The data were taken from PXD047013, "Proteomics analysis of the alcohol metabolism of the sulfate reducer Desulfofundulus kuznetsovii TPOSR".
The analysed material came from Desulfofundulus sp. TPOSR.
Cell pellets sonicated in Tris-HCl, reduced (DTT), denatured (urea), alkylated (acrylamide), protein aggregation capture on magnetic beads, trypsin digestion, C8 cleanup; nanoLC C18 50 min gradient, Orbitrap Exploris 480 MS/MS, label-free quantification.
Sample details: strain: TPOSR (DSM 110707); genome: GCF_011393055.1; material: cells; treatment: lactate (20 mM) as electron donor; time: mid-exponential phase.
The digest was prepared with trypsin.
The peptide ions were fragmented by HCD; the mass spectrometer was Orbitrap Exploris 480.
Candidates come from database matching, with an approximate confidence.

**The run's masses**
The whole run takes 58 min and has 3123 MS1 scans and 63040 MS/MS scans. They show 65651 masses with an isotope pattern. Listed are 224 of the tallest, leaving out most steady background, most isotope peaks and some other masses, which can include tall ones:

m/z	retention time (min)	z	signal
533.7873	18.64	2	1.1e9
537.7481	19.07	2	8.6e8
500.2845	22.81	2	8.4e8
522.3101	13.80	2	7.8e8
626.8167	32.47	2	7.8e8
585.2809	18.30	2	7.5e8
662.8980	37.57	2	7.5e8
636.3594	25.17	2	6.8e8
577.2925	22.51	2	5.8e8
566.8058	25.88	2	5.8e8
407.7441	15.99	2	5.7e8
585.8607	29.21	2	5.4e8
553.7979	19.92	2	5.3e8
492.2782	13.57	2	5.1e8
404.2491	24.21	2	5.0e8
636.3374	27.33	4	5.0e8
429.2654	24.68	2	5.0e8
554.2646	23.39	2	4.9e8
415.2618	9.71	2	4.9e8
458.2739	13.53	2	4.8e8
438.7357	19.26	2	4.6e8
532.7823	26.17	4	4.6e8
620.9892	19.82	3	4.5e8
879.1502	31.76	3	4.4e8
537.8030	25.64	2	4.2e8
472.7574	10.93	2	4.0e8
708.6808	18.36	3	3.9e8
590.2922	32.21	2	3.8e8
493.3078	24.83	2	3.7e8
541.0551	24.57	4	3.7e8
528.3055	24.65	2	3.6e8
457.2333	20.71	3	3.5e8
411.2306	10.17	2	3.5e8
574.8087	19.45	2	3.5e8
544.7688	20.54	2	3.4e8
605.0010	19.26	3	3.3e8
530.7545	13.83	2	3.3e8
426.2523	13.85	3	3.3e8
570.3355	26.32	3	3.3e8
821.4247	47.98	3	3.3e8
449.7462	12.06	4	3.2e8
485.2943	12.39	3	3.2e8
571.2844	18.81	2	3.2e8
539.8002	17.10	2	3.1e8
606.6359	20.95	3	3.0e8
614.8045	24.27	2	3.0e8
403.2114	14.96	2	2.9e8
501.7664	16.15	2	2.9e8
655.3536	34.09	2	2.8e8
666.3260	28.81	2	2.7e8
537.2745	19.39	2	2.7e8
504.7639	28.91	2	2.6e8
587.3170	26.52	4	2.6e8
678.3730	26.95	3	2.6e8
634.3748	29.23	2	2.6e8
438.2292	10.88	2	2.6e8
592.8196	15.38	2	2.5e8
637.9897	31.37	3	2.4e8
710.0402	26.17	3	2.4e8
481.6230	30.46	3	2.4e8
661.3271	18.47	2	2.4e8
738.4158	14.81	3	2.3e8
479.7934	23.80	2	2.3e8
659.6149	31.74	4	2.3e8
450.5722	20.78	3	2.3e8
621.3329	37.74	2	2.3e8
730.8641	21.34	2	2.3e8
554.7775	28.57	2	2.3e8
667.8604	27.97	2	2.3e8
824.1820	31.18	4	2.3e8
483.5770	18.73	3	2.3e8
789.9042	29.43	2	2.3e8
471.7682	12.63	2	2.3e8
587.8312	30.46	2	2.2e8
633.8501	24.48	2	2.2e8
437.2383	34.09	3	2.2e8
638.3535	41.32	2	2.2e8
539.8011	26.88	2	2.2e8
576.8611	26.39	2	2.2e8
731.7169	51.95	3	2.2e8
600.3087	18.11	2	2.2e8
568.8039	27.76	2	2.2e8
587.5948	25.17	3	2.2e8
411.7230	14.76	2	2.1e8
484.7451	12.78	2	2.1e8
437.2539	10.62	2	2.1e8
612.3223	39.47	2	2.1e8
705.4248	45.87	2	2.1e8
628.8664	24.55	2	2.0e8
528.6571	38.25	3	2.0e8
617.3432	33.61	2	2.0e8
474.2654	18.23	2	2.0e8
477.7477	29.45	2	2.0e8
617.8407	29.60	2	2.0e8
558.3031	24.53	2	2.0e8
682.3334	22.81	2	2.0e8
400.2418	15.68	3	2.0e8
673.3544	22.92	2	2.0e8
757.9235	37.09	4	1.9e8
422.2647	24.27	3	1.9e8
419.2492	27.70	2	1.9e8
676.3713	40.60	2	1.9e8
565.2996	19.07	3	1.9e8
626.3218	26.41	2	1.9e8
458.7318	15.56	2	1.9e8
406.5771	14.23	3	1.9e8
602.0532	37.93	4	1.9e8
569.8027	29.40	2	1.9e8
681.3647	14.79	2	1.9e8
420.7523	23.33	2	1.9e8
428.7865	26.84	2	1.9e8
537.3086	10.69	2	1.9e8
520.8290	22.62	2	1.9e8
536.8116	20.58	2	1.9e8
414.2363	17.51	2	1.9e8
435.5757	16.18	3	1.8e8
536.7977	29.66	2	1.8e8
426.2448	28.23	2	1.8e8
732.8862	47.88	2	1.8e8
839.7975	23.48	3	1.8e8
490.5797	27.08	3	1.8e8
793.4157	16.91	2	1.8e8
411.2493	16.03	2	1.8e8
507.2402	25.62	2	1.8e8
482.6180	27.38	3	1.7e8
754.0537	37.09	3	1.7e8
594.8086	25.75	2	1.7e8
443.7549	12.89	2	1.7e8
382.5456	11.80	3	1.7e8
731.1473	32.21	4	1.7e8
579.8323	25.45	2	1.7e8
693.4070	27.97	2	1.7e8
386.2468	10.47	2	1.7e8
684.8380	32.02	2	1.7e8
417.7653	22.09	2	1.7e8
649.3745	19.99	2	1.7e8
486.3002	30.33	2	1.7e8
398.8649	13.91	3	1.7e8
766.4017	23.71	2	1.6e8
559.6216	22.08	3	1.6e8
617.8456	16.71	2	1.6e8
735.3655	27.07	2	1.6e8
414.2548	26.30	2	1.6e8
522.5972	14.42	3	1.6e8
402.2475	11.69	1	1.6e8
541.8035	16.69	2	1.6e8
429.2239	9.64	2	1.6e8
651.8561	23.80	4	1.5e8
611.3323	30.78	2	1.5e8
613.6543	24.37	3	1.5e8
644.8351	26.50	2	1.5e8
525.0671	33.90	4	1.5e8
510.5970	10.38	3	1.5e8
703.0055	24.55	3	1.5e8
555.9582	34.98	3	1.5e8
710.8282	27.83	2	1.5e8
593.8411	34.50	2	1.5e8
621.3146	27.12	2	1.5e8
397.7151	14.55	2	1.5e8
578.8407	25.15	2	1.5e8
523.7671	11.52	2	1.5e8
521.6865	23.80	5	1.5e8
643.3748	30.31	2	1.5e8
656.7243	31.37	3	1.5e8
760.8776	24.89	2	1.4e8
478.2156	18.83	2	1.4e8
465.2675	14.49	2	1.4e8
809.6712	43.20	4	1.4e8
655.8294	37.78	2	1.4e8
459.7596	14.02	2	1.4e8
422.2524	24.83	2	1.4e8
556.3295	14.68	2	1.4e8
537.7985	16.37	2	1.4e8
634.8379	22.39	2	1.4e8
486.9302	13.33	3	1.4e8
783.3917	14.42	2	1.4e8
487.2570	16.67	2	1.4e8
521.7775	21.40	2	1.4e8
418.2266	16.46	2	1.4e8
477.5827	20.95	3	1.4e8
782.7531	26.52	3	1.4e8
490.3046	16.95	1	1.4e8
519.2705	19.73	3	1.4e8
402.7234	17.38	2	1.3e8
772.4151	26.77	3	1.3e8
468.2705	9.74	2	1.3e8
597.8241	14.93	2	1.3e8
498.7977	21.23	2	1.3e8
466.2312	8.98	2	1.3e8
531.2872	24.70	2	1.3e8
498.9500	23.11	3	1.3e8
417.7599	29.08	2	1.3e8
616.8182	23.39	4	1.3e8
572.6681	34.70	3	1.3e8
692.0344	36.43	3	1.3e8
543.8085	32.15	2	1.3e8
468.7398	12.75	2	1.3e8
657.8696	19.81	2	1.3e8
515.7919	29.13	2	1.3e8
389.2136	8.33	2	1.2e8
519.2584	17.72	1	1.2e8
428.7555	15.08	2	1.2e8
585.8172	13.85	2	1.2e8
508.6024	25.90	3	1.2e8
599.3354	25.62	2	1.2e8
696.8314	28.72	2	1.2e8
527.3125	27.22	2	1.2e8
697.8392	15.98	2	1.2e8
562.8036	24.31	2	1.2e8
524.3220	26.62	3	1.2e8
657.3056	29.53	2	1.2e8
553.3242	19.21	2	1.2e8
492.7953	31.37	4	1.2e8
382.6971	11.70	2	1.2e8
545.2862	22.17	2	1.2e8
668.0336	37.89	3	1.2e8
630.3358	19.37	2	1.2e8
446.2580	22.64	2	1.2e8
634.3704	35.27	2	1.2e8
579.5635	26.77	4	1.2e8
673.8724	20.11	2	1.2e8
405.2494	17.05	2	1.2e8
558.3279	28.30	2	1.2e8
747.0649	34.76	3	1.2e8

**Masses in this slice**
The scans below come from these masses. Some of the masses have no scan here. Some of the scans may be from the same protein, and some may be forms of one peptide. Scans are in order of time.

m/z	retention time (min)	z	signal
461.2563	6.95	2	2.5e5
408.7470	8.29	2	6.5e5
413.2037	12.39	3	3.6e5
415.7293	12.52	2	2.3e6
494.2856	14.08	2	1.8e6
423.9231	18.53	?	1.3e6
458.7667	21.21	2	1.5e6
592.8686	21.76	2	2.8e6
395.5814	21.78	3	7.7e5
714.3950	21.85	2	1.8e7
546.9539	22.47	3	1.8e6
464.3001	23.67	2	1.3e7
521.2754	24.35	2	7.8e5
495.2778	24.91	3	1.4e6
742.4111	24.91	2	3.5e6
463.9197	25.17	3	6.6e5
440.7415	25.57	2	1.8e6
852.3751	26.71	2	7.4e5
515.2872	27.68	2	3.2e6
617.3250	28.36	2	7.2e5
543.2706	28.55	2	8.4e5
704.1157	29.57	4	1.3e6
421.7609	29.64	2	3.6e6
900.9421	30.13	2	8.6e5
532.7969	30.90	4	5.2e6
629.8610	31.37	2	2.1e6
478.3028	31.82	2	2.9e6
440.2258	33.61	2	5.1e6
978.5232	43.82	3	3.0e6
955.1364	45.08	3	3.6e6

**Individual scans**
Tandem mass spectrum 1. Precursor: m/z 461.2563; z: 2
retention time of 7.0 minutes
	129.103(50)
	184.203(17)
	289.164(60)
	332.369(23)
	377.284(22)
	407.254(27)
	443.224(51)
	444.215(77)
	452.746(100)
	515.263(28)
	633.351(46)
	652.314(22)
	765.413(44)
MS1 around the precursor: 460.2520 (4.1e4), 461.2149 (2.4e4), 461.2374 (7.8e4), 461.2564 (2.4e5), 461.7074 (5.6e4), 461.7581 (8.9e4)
Peaks accounted for: 289.164 [y2]; 407.254 [b3]; 452.746 [parent-17^2]; 515.263 [y4]; 633.351 [b5]; 652.314 [y5]; 765.413 [y6]
Ranked matches: {"RLHPENR": "99%"}

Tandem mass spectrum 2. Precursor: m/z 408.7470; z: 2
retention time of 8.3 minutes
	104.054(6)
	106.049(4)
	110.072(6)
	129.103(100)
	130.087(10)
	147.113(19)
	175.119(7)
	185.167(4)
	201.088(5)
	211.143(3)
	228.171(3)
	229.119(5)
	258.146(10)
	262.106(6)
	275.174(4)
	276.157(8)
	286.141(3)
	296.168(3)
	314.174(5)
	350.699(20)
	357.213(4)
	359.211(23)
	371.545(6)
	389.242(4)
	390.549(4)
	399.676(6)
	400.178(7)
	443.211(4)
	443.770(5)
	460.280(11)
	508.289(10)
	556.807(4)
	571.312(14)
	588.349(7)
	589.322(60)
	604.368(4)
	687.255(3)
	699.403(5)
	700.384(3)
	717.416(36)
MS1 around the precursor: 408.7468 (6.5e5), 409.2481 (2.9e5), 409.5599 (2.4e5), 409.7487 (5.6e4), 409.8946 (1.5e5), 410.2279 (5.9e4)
Peaks accounted for: 129.103 [y1-18]; 130.087 [y1-17]; 147.113 [y1]; 201.088 [internal EA]; 211.143 [b2-17]; 228.171 [b2]; 258.146 [y2-18]; 276.157 [y2]; 314.174 [internal EAL]; 350.699 [y6-17^2]; 357.213 [b3]; 359.211 [y6^2]; 389.242 [y3]; 443.211 [internal EALE]; 460.280 [y4]; 571.312 [y5-18]; 589.322 [y5]; 699.403 [y6-18]; 700.384 [y6-17]; 717.416 [y6]
Ranked matches: {"VKEALEK": "99%"}

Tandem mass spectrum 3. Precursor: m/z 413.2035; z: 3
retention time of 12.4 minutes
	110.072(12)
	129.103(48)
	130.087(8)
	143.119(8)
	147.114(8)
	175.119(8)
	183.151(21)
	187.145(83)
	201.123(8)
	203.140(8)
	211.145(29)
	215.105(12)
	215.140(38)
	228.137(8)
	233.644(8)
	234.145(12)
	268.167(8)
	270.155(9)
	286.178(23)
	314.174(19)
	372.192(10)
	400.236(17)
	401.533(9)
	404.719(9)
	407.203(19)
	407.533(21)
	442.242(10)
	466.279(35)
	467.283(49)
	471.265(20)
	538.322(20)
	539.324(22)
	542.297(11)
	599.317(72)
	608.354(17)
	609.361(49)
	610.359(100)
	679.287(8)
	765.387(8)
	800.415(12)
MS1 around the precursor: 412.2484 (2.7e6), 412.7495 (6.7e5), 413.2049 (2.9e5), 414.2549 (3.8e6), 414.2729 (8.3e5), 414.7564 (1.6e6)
Peaks accounted for: no assignments
Ranked matches: none found

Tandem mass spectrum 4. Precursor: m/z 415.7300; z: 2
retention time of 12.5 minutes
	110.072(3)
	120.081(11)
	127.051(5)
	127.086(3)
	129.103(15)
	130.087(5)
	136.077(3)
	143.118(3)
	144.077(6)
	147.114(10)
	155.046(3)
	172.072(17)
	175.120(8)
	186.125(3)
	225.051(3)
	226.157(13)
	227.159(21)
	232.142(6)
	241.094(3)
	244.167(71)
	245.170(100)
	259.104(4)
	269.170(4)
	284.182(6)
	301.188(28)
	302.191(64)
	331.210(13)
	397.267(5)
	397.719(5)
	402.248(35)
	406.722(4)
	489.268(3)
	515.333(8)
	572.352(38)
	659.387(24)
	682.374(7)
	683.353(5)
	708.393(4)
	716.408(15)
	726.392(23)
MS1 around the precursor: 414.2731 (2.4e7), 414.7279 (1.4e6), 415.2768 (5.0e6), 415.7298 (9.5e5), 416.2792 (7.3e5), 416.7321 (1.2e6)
Peaks accounted for: 144.077 [a2]; 155.046 [b2-17]; 172.072 [b2]; 175.120 [y1]; 232.142 [y2]; 241.094 [b3-18]; 259.104 [b3]; 331.210 [y3]; 402.248 [y4]; 406.722 [parent-18^2]; 515.333 [y5]; 572.352 [y6]; 659.387 [y7]; 716.408 [y8]
Ranked matches: {"NGSGLAVGR": "99%"}

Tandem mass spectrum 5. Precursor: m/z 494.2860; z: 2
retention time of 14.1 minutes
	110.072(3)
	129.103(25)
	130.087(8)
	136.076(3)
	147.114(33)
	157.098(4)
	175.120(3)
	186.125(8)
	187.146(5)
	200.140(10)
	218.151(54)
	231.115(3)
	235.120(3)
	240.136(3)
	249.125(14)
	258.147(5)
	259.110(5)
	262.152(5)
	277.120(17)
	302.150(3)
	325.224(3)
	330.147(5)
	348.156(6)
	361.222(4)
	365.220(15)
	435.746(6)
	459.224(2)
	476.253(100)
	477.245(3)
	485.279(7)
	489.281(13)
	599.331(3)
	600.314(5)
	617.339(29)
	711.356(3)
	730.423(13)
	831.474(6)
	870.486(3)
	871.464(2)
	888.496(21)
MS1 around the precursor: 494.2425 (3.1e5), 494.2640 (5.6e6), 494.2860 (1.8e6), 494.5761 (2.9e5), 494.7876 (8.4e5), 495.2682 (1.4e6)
Peaks accounted for: 129.103 [a2]; 157.098 [b2]; 175.120 [y1]; 240.136 [b3-18]; 258.147 [b3]; 262.152 [y2]; 361.222 [y3]; 435.746 [y8-18^2]; 485.279 [parent-18^2]; 489.281 [y4]; 599.331 [y5-18]; 600.314 [y5-17]; 617.339 [y5]; 730.423 [y6]; 831.474 [y7]; 870.486 [y8-18]; 871.464 [y8-17]; 888.496 [y8]
Ranked matches: {"VGTLQQVSR": "99%"}

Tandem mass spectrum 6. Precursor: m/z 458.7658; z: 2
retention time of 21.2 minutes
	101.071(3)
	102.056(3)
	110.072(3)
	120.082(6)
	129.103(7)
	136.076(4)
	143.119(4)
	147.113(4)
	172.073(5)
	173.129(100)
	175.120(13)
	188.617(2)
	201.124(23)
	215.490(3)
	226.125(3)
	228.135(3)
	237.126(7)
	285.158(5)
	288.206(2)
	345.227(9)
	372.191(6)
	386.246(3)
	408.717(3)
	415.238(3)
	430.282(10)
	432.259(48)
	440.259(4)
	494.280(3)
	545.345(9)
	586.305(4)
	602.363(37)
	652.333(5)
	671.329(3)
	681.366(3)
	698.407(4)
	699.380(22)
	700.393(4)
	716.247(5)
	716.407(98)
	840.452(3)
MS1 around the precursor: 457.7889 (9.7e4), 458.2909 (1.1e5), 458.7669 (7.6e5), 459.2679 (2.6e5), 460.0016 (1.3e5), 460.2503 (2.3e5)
Peaks accounted for: 172.073 [internal NG]; 173.129 [a2]; 175.120 [y1]; 201.124 [b2]; 228.135 [internal LN]; 285.158 [internal LNG]; 288.206 [y2]; 345.227 [y3]; 372.191 [b4]; 415.238 [y4-17]; 432.259 [y4]; 545.345 [y5]; 602.363 [y6]; 698.407 [y7-18]; 699.380 [y7-17]; 716.407 [y7]
Ranked matches: {"SLNGISGIR": "99%"}

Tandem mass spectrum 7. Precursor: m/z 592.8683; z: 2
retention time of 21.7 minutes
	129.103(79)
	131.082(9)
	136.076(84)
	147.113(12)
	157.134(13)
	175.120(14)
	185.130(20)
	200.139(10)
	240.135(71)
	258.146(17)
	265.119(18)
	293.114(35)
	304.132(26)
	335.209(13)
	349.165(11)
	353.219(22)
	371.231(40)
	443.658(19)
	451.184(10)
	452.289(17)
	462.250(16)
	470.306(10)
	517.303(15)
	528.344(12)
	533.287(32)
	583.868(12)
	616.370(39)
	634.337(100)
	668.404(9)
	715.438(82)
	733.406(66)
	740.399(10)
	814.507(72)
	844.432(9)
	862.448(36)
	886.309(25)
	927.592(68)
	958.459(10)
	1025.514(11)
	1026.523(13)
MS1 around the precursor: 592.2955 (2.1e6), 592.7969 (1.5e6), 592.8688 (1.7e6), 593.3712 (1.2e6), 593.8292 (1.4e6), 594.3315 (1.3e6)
Peaks accounted for: 129.103 [y1-18]; 147.113 [y1]; 240.135 [b2-18]; 258.146 [b2]; 353.219 [b3-18]; 371.231 [b3]; 452.289 [b4-18]; 517.303 [y4]; 528.344 [y9^2]; 583.868 [parent-18^2]; 616.370 [y5]; 715.438 [y6]; 814.507 [y7]; 927.592 [y8]
Ranked matches: {"EKLVVVEQLK": "99%"}
Probably mixed in: GTYEVTAIC[+71.0371]R (2+), giving 175.120 [y1]; 349.165 [y2]; 451.184 [b4]; 462.250 [y3]; 533.287 [y4]; 634.337 [y5]; 733.406 [y6]; 862.448 [y7]; 1025.514 [y8]

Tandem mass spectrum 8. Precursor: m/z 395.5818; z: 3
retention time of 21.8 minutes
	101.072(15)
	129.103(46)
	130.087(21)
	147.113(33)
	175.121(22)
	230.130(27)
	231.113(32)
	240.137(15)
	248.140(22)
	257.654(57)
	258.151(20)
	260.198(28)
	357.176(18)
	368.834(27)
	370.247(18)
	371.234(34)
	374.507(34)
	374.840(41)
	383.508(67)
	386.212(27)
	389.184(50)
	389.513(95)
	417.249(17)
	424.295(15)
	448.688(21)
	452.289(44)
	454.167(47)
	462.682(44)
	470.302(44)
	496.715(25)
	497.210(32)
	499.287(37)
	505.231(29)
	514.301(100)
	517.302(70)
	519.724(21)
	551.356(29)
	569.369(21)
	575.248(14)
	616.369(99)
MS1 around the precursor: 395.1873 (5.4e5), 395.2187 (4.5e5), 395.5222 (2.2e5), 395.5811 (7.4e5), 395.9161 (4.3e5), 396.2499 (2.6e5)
The same neutral mass as scan 7, at another charge and at about the same time. The peaks in common include that scan's b2, b3, y1, y4 and y5.
Peaks accounted for: 101.072 [Q immonium]; 129.103 [y1-18]; 130.087 [y1-17]; 147.113 [y1]; 240.137 [b2-18]; 258.151 [b2]; 260.198 [y2]; 370.247 [y3-18]; 371.234 [b3]; 452.289 [b4-18]; 470.302 [b4]; 499.287 [y4-18]; 517.302 [y4]; 551.356 [b5-18]; 569.369 [b5]; 616.369 [y5]
Ranked matches: {"EKLVVVEQLK": "99%"}

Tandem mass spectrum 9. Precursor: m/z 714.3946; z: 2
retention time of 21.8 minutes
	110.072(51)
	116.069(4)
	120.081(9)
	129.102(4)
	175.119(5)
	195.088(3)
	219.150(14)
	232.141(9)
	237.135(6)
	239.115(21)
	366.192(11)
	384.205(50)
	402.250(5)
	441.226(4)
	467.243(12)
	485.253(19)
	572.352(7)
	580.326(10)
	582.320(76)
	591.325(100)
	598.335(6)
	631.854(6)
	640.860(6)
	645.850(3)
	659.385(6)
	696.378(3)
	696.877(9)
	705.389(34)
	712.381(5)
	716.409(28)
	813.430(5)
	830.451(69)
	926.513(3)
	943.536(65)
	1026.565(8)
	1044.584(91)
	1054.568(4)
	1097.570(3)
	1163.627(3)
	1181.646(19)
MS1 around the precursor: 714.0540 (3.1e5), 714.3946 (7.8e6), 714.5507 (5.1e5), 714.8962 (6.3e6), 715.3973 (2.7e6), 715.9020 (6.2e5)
Compared with scan 4, the neutral mass is about 597.33 Da heavier. The peaks in common include that scan's y1, y2, y4, y6, y7 and y8.
Peaks accounted for: 110.072 [H immonium]; 120.081 [F immonium]; 175.119 [y1]; 219.150 [a2]; 232.141 [y2]; 237.135 [internal VH]; 239.115 [internal HT]; 366.192 [b3-18]; 384.205 [b3]; 402.250 [y4]; 467.243 [b4-18]; 485.253 [b4]; 572.352 [y6]; 580.326 [b5-18]; 582.320 [y12-18^2]; 591.325 [y12^2]; 598.335 [b5]; 631.854 [y13-18^2]; 640.860 [y13^2]; 659.385 [y7]; 705.389 [parent-18^2]; 712.381 [b6]; 716.409 [y8]; 813.430 [y9-17]; 830.451 [y9]; 926.513 [y10-17]; 943.536 [y10]; 1026.565 [y11-18]; 1044.584 [y11]; 1097.570 [b11]; 1163.627 [y12-18]; 1181.646 [y12]
Ranked matches: {"FVHTLNGSGLAVGR": "99%"}

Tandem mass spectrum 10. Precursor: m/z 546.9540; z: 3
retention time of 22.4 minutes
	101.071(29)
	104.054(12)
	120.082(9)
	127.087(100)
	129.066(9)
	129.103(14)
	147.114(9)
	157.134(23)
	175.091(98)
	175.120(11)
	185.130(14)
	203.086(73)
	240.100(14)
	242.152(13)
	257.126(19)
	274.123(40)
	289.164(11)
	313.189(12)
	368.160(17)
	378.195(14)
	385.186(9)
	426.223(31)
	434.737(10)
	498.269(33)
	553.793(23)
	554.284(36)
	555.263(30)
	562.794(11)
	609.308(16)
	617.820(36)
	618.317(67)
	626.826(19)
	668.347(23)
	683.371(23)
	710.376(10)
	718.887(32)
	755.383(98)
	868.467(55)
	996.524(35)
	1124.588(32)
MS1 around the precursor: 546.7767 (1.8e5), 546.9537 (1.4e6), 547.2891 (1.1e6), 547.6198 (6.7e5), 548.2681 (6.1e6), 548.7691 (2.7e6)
Peaks accounted for: 101.071 [Q immonium]; 104.054 [M immonium]; 157.134 [internal AL-28]; 175.091 [a2]; 175.120 [y1]; 185.130 [internal AL]; 203.086 [b2]; 242.152 [internal LQ]; 257.126 [internal QQ]; 274.123 [b3]; 289.164 [y2]; 313.189 [internal ALQ]; 378.195 [y6^2]; 385.186 [internal QQQ]; 426.223 [y3]; 434.737 [y7^2]; 498.269 [internal LQQQ]; 553.793 [y9-18^2]; 554.284 [y9-17^2]; 555.263 [y4]; 562.794 [y9^2]; 617.820 [y10-18^2]; 618.317 [y10-17^2]; 626.826 [y10^2]; 668.347 [y5]; 683.371 [y11^2]; 710.376 [y12-17^2]; 718.887 [y12^2]; 755.383 [y6]; 868.467 [y7]; 996.524 [y8]; 1124.588 [y9]
Ranked matches: {"AMALQQQISLEHNR": "99%"}

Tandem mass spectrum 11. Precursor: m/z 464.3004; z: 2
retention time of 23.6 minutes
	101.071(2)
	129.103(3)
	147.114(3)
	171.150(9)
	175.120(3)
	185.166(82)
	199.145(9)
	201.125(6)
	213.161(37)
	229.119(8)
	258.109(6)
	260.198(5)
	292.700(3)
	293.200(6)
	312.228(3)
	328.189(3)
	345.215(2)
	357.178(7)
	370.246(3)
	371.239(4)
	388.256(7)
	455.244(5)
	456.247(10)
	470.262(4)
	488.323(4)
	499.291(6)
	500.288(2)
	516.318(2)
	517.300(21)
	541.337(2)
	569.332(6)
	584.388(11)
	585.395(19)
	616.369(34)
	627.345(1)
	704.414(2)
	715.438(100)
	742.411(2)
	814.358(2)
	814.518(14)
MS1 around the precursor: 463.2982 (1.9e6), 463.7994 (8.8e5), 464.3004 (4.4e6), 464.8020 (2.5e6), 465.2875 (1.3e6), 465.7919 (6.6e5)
Relative to scan 7, the neutral mass is about 257.14 Da lighter. Shared peaks include that scan's y1, y4, y5 and y6.
Peaks accounted for: 101.071 [Q immonium]; 129.103 [y1-18]; 147.114 [y1]; 171.150 [internal VV-28]; 185.166 [a2]; 199.145 [internal VV]; 201.125 [internal VE-28]; 213.161 [b2]; 229.119 [internal VE]; 258.109 [internal EQ]; 260.198 [y2]; 312.228 [b3]; 328.189 [internal VVE]; 357.178 [internal VEQ]; 370.246 [y3-18]; 388.256 [y3]; 456.247 [internal VVEQ]; 470.262 [internal VEQL]; 499.291 [y4-18]; 517.300 [y4]; 616.369 [y5]; 715.438 [y6]
Ranked matches: {"LVVVEQLK": "99%"}

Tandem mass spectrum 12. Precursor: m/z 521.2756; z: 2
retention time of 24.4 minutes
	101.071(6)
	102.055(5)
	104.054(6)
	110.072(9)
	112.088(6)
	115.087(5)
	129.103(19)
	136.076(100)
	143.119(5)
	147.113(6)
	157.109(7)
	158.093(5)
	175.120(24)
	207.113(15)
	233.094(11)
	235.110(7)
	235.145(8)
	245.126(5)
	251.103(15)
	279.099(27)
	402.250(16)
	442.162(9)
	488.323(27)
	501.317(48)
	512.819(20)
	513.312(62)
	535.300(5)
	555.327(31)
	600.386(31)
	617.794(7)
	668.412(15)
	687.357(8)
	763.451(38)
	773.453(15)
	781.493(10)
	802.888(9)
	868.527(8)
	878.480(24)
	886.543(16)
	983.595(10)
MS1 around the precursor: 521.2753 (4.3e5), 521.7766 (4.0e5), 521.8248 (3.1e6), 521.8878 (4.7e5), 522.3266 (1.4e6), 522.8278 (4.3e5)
Peaks accounted for: 112.088 [R-17 immonium]; 136.076 [Y immonium]; 157.109 [y1-18]; 158.093 [y1-17]; 175.120 [y1]; 251.103 [a2]; 279.099 [b2]; 402.250 [y3]; 442.162 [b3]; 501.317 [y4]; 600.386 [y5]; 763.451 [y6]; 878.480 [y7]
Ranked matches: {"YDYVVINR": "99%"}

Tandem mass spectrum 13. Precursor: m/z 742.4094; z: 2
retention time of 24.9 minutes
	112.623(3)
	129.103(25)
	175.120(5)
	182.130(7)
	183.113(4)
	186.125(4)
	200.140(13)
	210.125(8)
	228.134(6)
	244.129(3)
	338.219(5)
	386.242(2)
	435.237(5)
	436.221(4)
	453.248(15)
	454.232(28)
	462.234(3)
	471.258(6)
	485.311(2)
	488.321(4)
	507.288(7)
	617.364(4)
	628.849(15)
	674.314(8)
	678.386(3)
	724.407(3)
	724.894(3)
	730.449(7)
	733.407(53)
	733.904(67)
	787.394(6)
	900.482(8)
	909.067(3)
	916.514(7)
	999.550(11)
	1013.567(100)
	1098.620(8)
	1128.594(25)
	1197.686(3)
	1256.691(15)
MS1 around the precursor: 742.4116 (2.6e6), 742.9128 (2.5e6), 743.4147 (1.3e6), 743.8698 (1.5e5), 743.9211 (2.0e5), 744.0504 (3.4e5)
Peaks accounted for: 175.120 [y1]; 200.140 [a2]; 210.125 [b2-18]; 228.134 [b2]; 244.129 [internal KD]; 338.219 [b3-18]; 453.248 [b4-18]; 454.232 [b4-17]; 471.258 [b4]; 488.321 [y4]; 507.288 [y9^2]; 617.364 [y5]; 628.849 [y11^2]; 678.386 [y12^2]; 730.449 [y6]; 733.407 [parent-18^2]; 733.904 [parent-17^2]; 916.514 [y8]; 1013.567 [y9]; 1128.594 [y10]; 1256.691 [y11]
Ranked matches: {"QVKDPGEIELLSR": "90%"}
Probably mixed in: GKTVVVLLPDTGER (2+), giving 186.125 [b2]; 386.242 [b4]; 462.234 [y4]; 485.311 [b5]; 674.314 [y6]; 787.394 [y7]; 900.482 [y8]; 999.550 [y9]; 1098.620 [y10]; 1197.686 [y11]

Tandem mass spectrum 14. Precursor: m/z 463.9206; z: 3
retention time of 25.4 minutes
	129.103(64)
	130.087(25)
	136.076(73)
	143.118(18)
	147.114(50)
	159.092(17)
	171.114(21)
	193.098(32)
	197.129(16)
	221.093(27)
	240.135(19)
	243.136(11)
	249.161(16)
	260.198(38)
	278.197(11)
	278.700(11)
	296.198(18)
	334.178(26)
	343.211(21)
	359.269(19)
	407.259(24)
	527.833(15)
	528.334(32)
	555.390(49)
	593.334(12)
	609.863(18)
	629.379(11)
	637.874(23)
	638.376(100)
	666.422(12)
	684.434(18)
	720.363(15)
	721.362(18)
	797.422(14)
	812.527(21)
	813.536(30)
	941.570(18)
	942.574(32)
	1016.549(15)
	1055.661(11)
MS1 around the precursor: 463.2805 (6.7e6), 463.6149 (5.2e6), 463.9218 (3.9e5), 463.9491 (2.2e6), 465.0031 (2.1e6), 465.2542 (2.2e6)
Peaks accounted for: 159.092 [W immonium]; 343.211 [y3]; 407.259 [b3]; 593.334 [b4]; 797.422 [y7]
Ranked matches: {"RIHWPLEDPAR": "90%"}
Probably mixed in: LGYLEKEPVVLK (3+), giving 147.114 [y1]; 171.114 [b2]; 260.198 [y2]; 334.178 [b3]; 555.390 [y5]; 812.527 [y7]; 941.570 [y8]

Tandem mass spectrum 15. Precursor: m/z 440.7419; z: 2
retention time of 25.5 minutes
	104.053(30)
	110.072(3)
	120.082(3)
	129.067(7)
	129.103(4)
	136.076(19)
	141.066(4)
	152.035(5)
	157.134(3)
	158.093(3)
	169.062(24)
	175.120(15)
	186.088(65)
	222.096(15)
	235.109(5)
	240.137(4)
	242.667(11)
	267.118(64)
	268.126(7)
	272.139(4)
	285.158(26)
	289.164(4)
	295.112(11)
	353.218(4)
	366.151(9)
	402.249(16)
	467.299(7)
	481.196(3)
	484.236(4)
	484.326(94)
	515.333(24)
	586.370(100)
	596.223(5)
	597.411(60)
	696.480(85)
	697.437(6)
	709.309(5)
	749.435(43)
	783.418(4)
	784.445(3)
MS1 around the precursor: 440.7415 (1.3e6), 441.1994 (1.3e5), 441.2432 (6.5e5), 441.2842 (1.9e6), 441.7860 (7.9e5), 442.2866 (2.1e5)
Peaks accounted for: no assignments
Ranked matches: no peptide assigned

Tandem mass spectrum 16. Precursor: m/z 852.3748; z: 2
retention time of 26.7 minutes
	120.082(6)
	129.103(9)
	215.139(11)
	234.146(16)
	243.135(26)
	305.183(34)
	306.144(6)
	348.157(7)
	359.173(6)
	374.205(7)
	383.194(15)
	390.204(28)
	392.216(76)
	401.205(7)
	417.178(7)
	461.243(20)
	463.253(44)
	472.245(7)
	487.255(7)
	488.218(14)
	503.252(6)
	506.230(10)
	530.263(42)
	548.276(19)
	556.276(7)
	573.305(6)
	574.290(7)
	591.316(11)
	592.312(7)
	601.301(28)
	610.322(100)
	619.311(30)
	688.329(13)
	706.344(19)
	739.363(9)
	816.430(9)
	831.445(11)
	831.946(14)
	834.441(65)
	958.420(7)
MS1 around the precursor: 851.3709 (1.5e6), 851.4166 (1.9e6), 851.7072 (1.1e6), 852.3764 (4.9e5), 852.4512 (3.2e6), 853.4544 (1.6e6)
Peaks accounted for: no assignments
Ranked matches: unidentified

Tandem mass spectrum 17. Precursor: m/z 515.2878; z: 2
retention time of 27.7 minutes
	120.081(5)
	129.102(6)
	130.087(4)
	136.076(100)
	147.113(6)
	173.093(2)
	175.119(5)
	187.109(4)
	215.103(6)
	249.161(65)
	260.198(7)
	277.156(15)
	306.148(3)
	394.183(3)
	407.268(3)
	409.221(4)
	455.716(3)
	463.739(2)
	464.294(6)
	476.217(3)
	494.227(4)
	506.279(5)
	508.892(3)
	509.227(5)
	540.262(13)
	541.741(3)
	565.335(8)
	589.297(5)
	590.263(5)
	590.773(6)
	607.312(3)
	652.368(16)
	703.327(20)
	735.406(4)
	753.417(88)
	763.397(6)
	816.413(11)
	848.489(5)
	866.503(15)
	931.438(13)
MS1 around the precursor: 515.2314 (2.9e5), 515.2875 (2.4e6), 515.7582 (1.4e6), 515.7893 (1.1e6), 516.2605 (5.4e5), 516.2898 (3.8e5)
Peaks accounted for: 120.081 [F immonium]; 129.102 [y1-18]; 130.087 [y1-17]; 136.076 [Y immonium]; 147.113 [y1]; 249.161 [a2]; 260.198 [y2]; 277.156 [b2]; 306.148 [internal TGF]; 407.268 [y3]; 464.294 [y4]; 506.279 [parent-18^2]; 565.335 [y5]; 652.368 [y6]; 735.406 [y7-18]; 753.417 [y7]; 848.489 [y8-18]; 866.503 [y8]
Ranked matches: {"YLTSTGFLK": "99%"}
Probably mixed in: VDIYMAYR (2+), giving 175.119 [y1]; 215.103 [b2]; 409.221 [y3]; 540.262 [y4]; 703.327 [y5]; 816.413 [y6]; 931.438 [y7]

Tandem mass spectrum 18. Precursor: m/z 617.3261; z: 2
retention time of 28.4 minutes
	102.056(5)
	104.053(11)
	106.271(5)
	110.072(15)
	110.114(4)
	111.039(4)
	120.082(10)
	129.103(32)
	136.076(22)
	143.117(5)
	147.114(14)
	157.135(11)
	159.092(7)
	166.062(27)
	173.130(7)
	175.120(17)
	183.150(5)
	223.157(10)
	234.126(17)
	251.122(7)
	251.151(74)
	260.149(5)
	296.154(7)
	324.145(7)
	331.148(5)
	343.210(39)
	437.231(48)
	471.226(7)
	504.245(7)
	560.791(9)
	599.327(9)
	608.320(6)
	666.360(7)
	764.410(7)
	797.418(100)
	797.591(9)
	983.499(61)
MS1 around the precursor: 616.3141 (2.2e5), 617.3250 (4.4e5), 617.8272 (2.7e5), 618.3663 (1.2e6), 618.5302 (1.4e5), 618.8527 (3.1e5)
Against scan 14, this peptide measures about 156.10 Da lighter. Recurring here: scan 14's y3 and y7. Moved by the same mass: that scan's b3 to 251.151 (b2 here), b4 to 437.231 (b3 here).
Peaks accounted for: 102.056 [E immonium]; 110.072 [H immonium]; 159.092 [W immonium]; 175.120 [y1]; 223.157 [a2]; 251.151 [b2]; 296.154 [internal HW-28]; 324.145 [internal HW]; 343.210 [y3]; 437.231 [b3]; 608.320 [parent-18^2]; 797.418 [y7]; 983.499 [y8]
Ranked matches: {"IHWPLEDPAR": "99%"}

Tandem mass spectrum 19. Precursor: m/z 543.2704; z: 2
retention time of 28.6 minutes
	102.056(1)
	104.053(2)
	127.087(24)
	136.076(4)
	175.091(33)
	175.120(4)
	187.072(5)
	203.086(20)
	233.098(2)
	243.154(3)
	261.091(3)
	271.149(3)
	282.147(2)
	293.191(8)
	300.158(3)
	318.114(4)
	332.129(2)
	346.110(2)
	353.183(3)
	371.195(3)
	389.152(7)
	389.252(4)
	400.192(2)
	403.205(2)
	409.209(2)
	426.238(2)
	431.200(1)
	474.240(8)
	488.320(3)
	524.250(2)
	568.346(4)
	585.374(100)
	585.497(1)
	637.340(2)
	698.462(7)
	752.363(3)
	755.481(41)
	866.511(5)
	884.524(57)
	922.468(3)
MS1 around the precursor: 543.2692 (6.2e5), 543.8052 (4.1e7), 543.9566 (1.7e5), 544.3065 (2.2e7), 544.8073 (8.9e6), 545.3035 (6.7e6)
Peaks accounted for: 102.056 [E immonium]; 136.076 [Y immonium]; 175.120 [y1]; 203.086 [b2-18]; 431.200 [b4-18]; 524.250 [y4]; 637.340 [y5]; 752.363 [y6]; 922.468 [y8]
Ranked matches: {"YGLDLYGER": "85%"}
Probably mixed in: AMEGLPVTIR (2+), giving 332.129 [b3]; 389.152 [b4]; 389.252 [y3]; 488.320 [y4]; 585.374 [y5]; 698.462 [y6]; 755.481 [y7]; 884.524 [y8]

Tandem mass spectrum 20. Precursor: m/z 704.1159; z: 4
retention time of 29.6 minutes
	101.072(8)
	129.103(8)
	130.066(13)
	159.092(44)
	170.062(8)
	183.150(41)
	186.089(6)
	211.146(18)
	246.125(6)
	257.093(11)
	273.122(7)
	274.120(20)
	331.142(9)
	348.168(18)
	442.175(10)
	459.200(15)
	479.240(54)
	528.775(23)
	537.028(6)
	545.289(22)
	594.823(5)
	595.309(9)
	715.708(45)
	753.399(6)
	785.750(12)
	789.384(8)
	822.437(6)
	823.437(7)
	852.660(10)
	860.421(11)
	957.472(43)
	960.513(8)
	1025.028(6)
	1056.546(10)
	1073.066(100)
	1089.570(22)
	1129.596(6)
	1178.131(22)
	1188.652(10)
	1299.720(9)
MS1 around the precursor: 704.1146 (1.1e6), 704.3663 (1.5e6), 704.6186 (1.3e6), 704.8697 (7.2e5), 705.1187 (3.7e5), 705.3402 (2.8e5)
Peaks accounted for: 101.072 [Q immonium]; 159.092 [W immonium]; 183.150 [internal PL-28]; 186.089 [internal GQ]; 211.146 [internal PL]; 246.125 [a2]; 273.122 [internal SGQ]; 274.120 [b2]; 331.142 [b3]; 442.175 [b4-17]; 459.200 [b4]; 479.240 [y8^2]; 528.775 [y9^2]; 595.309 [y4]; 715.708 [y19^3]; 753.399 [y20^3]; 785.750 [y21^3]; 789.384 [y6]; 860.421 [y7]; 957.472 [y8]; 1056.546 [y9]; 1073.066 [y19^2]; 1129.596 [y20^2]; 1178.131 [y21^2]
Ranked matches: {"WSGQPLPEVQRPVPADVPAGHWAYR": "90%"}

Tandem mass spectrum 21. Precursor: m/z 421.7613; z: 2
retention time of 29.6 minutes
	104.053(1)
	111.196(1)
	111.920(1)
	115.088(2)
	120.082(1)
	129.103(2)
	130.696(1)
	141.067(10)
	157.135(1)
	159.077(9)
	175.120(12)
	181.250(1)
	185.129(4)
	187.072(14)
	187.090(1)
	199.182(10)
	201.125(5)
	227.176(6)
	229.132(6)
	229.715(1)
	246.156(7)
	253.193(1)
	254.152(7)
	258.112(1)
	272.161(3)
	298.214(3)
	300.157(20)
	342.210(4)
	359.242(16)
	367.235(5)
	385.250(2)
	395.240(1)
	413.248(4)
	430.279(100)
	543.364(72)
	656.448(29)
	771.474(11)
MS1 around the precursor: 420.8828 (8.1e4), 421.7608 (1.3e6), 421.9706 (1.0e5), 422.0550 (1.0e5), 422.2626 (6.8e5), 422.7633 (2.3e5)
Peaks accounted for: 157.135 [internal LA-28]; 159.077 [a2]; 175.120 [y1]; 185.129 [internal LA]; 187.072 [b2]; 199.182 [internal LL-28]; 227.176 [internal LL]; 229.132 [y2-17]; 246.156 [y2]; 272.161 [a3]; 298.214 [internal LLA]; 300.157 [b3]; 359.242 [y3]; 413.248 [parent-17^2]; 430.279 [y4]; 543.364 [y5]; 656.448 [y6]; 771.474 [y7]
Ranked matches: {"ADLLALAR": "99%"}

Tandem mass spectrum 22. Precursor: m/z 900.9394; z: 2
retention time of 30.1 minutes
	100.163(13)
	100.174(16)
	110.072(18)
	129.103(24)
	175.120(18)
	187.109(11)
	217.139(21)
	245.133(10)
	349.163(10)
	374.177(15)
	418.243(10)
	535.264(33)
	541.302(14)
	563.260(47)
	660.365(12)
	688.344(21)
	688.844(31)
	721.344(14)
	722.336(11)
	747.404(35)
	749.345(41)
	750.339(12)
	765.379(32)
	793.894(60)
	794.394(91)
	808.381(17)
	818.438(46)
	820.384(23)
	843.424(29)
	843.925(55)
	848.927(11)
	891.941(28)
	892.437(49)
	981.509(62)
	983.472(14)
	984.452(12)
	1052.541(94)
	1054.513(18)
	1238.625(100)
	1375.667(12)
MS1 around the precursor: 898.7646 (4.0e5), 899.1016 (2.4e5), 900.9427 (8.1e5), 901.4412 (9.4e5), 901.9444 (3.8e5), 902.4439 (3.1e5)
Peaks accounted for: 110.072 [H immonium]; 175.120 [y1]; 187.109 [a2]; 349.163 [internal GPGH]; 418.243 [y4]; 535.264 [a6]; 563.260 [b6]; 660.365 [y6]; 688.344 [y12^2]; 688.844 [y12^2+i]; 721.344 [a7]; 747.404 [y7]; 749.345 [b7]; 765.379 [y14^2]; 793.894 [y15^2]; 794.394 [y15^2+i]; 818.438 [y8]; 820.384 [b8]; 843.424 [y16^2]; 843.925 [y16^2+i]; 891.941 [parent-18^2]; 892.437 [parent-17^2]; 981.509 [y9]; 1052.541 [y10]; 1238.625 [y11]; 1375.667 [y12]
Ranked matches: {"DVGPGHWAYASIETAAR": "99%"}

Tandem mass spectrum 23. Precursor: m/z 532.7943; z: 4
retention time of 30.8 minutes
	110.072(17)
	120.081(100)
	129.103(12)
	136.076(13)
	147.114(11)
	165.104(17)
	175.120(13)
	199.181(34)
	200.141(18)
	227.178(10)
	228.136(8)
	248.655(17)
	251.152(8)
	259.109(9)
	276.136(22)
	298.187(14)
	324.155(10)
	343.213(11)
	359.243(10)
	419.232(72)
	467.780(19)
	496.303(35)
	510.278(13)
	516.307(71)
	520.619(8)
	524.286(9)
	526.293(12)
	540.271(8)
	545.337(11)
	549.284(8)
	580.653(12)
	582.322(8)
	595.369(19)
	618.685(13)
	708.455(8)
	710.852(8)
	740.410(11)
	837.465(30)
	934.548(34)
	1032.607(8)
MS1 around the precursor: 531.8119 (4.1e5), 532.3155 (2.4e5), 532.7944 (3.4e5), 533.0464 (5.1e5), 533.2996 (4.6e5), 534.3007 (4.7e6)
Peaks accounted for: 110.072 [H immonium]; 120.081 [F immonium]; 175.120 [y1]; 248.655 [y4^2]; 251.152 [internal IH]; 259.109 [b2-17]; 276.136 [b2]; 298.187 [y5^2]; 324.155 [internal PPE]; 359.243 [y3]; 467.780 [y8^2]; 496.303 [y4]; 516.307 [y9^2]; 549.284 [b9^2]; 580.653 [y15^3]; 595.369 [y5]; 708.455 [y6]; 710.852 [b12^2]; 934.548 [y8]
Ranked matches: {"FQIHIHSFSPPEIVHIAR": "99%"}

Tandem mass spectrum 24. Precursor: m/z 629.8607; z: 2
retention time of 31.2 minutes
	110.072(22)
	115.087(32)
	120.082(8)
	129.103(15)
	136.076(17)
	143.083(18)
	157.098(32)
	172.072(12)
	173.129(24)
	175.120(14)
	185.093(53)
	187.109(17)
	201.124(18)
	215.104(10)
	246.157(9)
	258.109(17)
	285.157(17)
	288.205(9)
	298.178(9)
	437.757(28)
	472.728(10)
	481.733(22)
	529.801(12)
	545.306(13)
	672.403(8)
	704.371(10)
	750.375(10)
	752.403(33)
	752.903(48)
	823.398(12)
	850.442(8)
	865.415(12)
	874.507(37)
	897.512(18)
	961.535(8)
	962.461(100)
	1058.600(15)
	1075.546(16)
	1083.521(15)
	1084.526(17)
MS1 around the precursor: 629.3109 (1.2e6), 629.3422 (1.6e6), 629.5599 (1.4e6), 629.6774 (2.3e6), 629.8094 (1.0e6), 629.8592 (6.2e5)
Peaks accounted for: 120.082 [F immonium]; 129.103 [y1-18]; 173.129 [a2]; 201.124 [b2]; 298.178 [b3]; 437.757 [y8^2]; 529.801 [y10^2]; 874.507 [y8]; 961.535 [y9]; 1058.600 [y10]
Ranked matches: {"VTPSPGDFVLVK": "60%"}

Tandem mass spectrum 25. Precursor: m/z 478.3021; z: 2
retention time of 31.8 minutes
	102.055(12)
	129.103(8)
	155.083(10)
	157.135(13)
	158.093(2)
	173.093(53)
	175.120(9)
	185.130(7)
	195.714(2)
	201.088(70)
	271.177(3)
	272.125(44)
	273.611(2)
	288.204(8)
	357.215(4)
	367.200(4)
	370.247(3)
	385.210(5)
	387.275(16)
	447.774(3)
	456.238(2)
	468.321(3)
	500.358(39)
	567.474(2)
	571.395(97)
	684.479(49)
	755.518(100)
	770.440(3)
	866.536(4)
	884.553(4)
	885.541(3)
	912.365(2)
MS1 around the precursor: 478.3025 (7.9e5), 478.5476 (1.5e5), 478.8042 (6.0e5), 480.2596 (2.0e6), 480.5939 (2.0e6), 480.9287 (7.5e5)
Peaks accounted for: 102.055 [E immonium]; 157.135 [internal AL-28]; 158.093 [y1-17]; 173.093 [a2]; 175.120 [y1]; 185.130 [internal AL]; 201.088 [b2]; 271.177 [y2-17]; 272.125 [b3]; 288.204 [y2]; 357.215 [a4]; 367.200 [b4-18]; 370.247 [y3-17]; 385.210 [b4]; 387.275 [y3]; 500.358 [y4]; 571.395 [y5]; 684.479 [y6]; 755.518 [y7]; 884.553 [y8]
Ranked matches: {"AEALALVLR": "99%"}

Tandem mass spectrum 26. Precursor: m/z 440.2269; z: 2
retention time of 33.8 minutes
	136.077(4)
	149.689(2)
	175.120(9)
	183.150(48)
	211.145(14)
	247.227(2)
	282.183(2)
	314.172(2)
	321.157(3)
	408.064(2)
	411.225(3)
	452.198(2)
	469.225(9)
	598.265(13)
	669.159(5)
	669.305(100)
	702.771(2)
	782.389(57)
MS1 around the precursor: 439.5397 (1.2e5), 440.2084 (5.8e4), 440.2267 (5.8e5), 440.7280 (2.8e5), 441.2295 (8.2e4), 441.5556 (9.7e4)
Peaks accounted for: no assignments
Ranked matches: not identified

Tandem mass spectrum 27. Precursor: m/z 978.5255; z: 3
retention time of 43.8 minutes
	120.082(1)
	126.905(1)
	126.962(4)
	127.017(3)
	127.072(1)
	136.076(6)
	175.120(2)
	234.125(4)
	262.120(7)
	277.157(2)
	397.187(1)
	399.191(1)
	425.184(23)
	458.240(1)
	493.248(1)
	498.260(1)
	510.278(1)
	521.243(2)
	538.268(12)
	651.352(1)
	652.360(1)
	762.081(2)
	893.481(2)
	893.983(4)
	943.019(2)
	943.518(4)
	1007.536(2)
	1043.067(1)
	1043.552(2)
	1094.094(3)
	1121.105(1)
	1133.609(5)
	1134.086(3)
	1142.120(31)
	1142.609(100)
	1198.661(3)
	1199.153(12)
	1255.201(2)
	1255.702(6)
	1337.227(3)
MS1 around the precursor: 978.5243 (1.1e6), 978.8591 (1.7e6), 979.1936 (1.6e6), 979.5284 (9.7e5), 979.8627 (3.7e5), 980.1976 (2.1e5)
Peaks accounted for: 120.082 [F immonium]; 136.076 [Y immonium]; 175.120 [y1]; 234.125 [a2]; 262.120 [b2]; 277.157 [y5-18^2]; 397.187 [a3]; 399.191 [internal PTAE]; 425.184 [b3]; 458.240 [y4]; 498.260 [internal PTAEV]; 510.278 [a4]; 521.243 [b4-17]; 538.268 [b4]; 651.352 [b5]; 893.481 [y15^2]; 893.983 [y15^2+i]; 943.019 [y16^2]; 943.518 [y16^2+i]; 1007.536 [y17^2]; 1043.067 [y18^2]; 1133.609 [y20-17^2]; 1142.120 [y20^2]; 1198.661 [y21^2]; 1255.201 [y22^2]; 1255.702 [y22^2+i]
Ranked matches: {"NFYLIPTAEVPVTNLYREEILPGER": "90%"}

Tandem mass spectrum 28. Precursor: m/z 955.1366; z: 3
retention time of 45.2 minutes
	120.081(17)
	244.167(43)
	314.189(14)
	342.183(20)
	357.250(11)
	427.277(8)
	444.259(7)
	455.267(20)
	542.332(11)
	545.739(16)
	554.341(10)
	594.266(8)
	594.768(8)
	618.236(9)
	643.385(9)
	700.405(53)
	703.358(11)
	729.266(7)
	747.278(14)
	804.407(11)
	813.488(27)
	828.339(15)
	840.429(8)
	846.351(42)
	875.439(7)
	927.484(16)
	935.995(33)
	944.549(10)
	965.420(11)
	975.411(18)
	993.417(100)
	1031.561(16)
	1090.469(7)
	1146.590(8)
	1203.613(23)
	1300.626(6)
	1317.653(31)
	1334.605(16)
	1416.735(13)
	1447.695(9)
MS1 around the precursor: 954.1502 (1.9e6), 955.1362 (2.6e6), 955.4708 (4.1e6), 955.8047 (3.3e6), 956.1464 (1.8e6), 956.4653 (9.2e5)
Peaks accounted for: 120.081 [F immonium]; 244.167 [y2]; 342.183 [internal FPP]; 357.250 [y3]; 542.332 [y5]; 643.385 [y6]; 700.405 [y7]; 813.488 [y8]; 1031.561 [y10]; 1146.590 [y11]
Ranked matches: {"EH[+15.9949]GYVEVFPPFVVNSDSMIGTGQLPK": "40%", "EHGYVEVFP[+15.9949]PFVVNSDSMIGTGQLPK": "20%", "EHGYVEVFPP[+15.9949]FVVNSDSMIGTGQLPK": "20%", "EHGYVEVFPPFVVNSDSM[+15.9949]IGTGQLPK": "15%"}

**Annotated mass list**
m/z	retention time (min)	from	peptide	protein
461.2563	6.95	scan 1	RLHPENR	mqnC
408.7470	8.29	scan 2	VKEALEK	serS
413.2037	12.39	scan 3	unknown	-
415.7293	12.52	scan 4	NGSGLAVGR	serS
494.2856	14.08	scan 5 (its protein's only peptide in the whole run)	VGTLQQVSR	G5 domain-containing protein (A0A1M6LTX7) (rests on one peptide)
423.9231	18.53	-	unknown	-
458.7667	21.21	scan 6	SLNGISGIR	rimO
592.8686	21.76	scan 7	EKLVVVEQLK	serS
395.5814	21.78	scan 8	EKLVVVEQLK	serS
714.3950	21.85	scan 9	FVHTLNGSGLAVGR	serS
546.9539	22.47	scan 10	AMALQQQISLEHNR	rimO
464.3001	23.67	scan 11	LVVVEQLK	serS
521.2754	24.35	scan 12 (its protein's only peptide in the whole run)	YDYVVINR	gmk (rests on one peptide)
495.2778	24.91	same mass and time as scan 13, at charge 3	QVKDPGEIELLSR	Xaa-Pro aminopeptidase (A0A1M6GIC1)
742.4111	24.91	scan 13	QVKDPGEIELLSR	Xaa-Pro aminopeptidase (A0A1M6GIC1)
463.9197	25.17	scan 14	RIHWPLEDPAR	arsC
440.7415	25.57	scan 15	unknown	-
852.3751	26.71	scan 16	unknown	-
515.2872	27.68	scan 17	YLTSTGFLK	FecR family protein (A0A1M6AKB5)
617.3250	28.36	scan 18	IHWPLEDPAR	arsC
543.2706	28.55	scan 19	YGLDLYGER	rimO
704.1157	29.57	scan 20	WSGQPLPEVQRPVPADVPAGHWAYR	FecR family protein (A0A1M6AKB5)
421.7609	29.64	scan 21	ADLLALAR	mqnC
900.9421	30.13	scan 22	DVGPGHWAYASIETAAR	FecR family protein (A0A1M6AKB5)
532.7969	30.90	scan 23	FQIHIHSFSPPEIVHIAR	mqnC
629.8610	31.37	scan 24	VTPSPGDFVLVK (uncertain)	rimO, if the peptide is right
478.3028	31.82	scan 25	AEALALVLR	FecR family protein (A0A1M6AKB5)
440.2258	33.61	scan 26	unknown	-
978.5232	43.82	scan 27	NFYLIPTAEVPVTNLYREEILPGER	serS
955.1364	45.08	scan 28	EH[+15.9949]GYVEVFPPFVVNSDSMIGTGQLPK (site uncertain)	a variant or close relative of serS

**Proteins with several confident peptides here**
- Scans 1, 21 and 23: 3 peptides of Cyclic dehypoxanthine futalosine synthase (mqnC, A0A1M6J5X2, Desulfofundulus thermosubterraneus). These scans cover residues 25-32, 40-46 and 128-145 of its 351 residues.
- Scans 2, 4, 7, 8, 9, 11, 27 and 28: 7 peptides of Serine--tRNA ligase (serS, A0A1M6LFE2, Desulfofundulus thermosubterraneus) or of its close relatives.
- Scans 6, 10 and 19: 3 peptides of Ribosomal protein uS12 methylthiotransferase RimO (rimO, A0A1M6B807, Desulfofundulus thermosubterraneus). These scans cover residues 205-213, 221-229 and 362-375 of its 441 residues. Scan 24 may belong here too.
- Scans 14 and 18: 2 peptides of Arsenate reductase (arsC, A0A6N7IMB2, Desulfofundulus thermobenzoicus). These scans cover residues 98-108 of its 138 residues.
- Scans 17, 20, 22 and 25: 4 peptides of FecR family protein (SAMN02745219_00178, A0A1M6AKB5, Desulfofundulus thermosubterraneus). These scans cover residues 63-71, 111-127 and 148-181 of its 886 residues.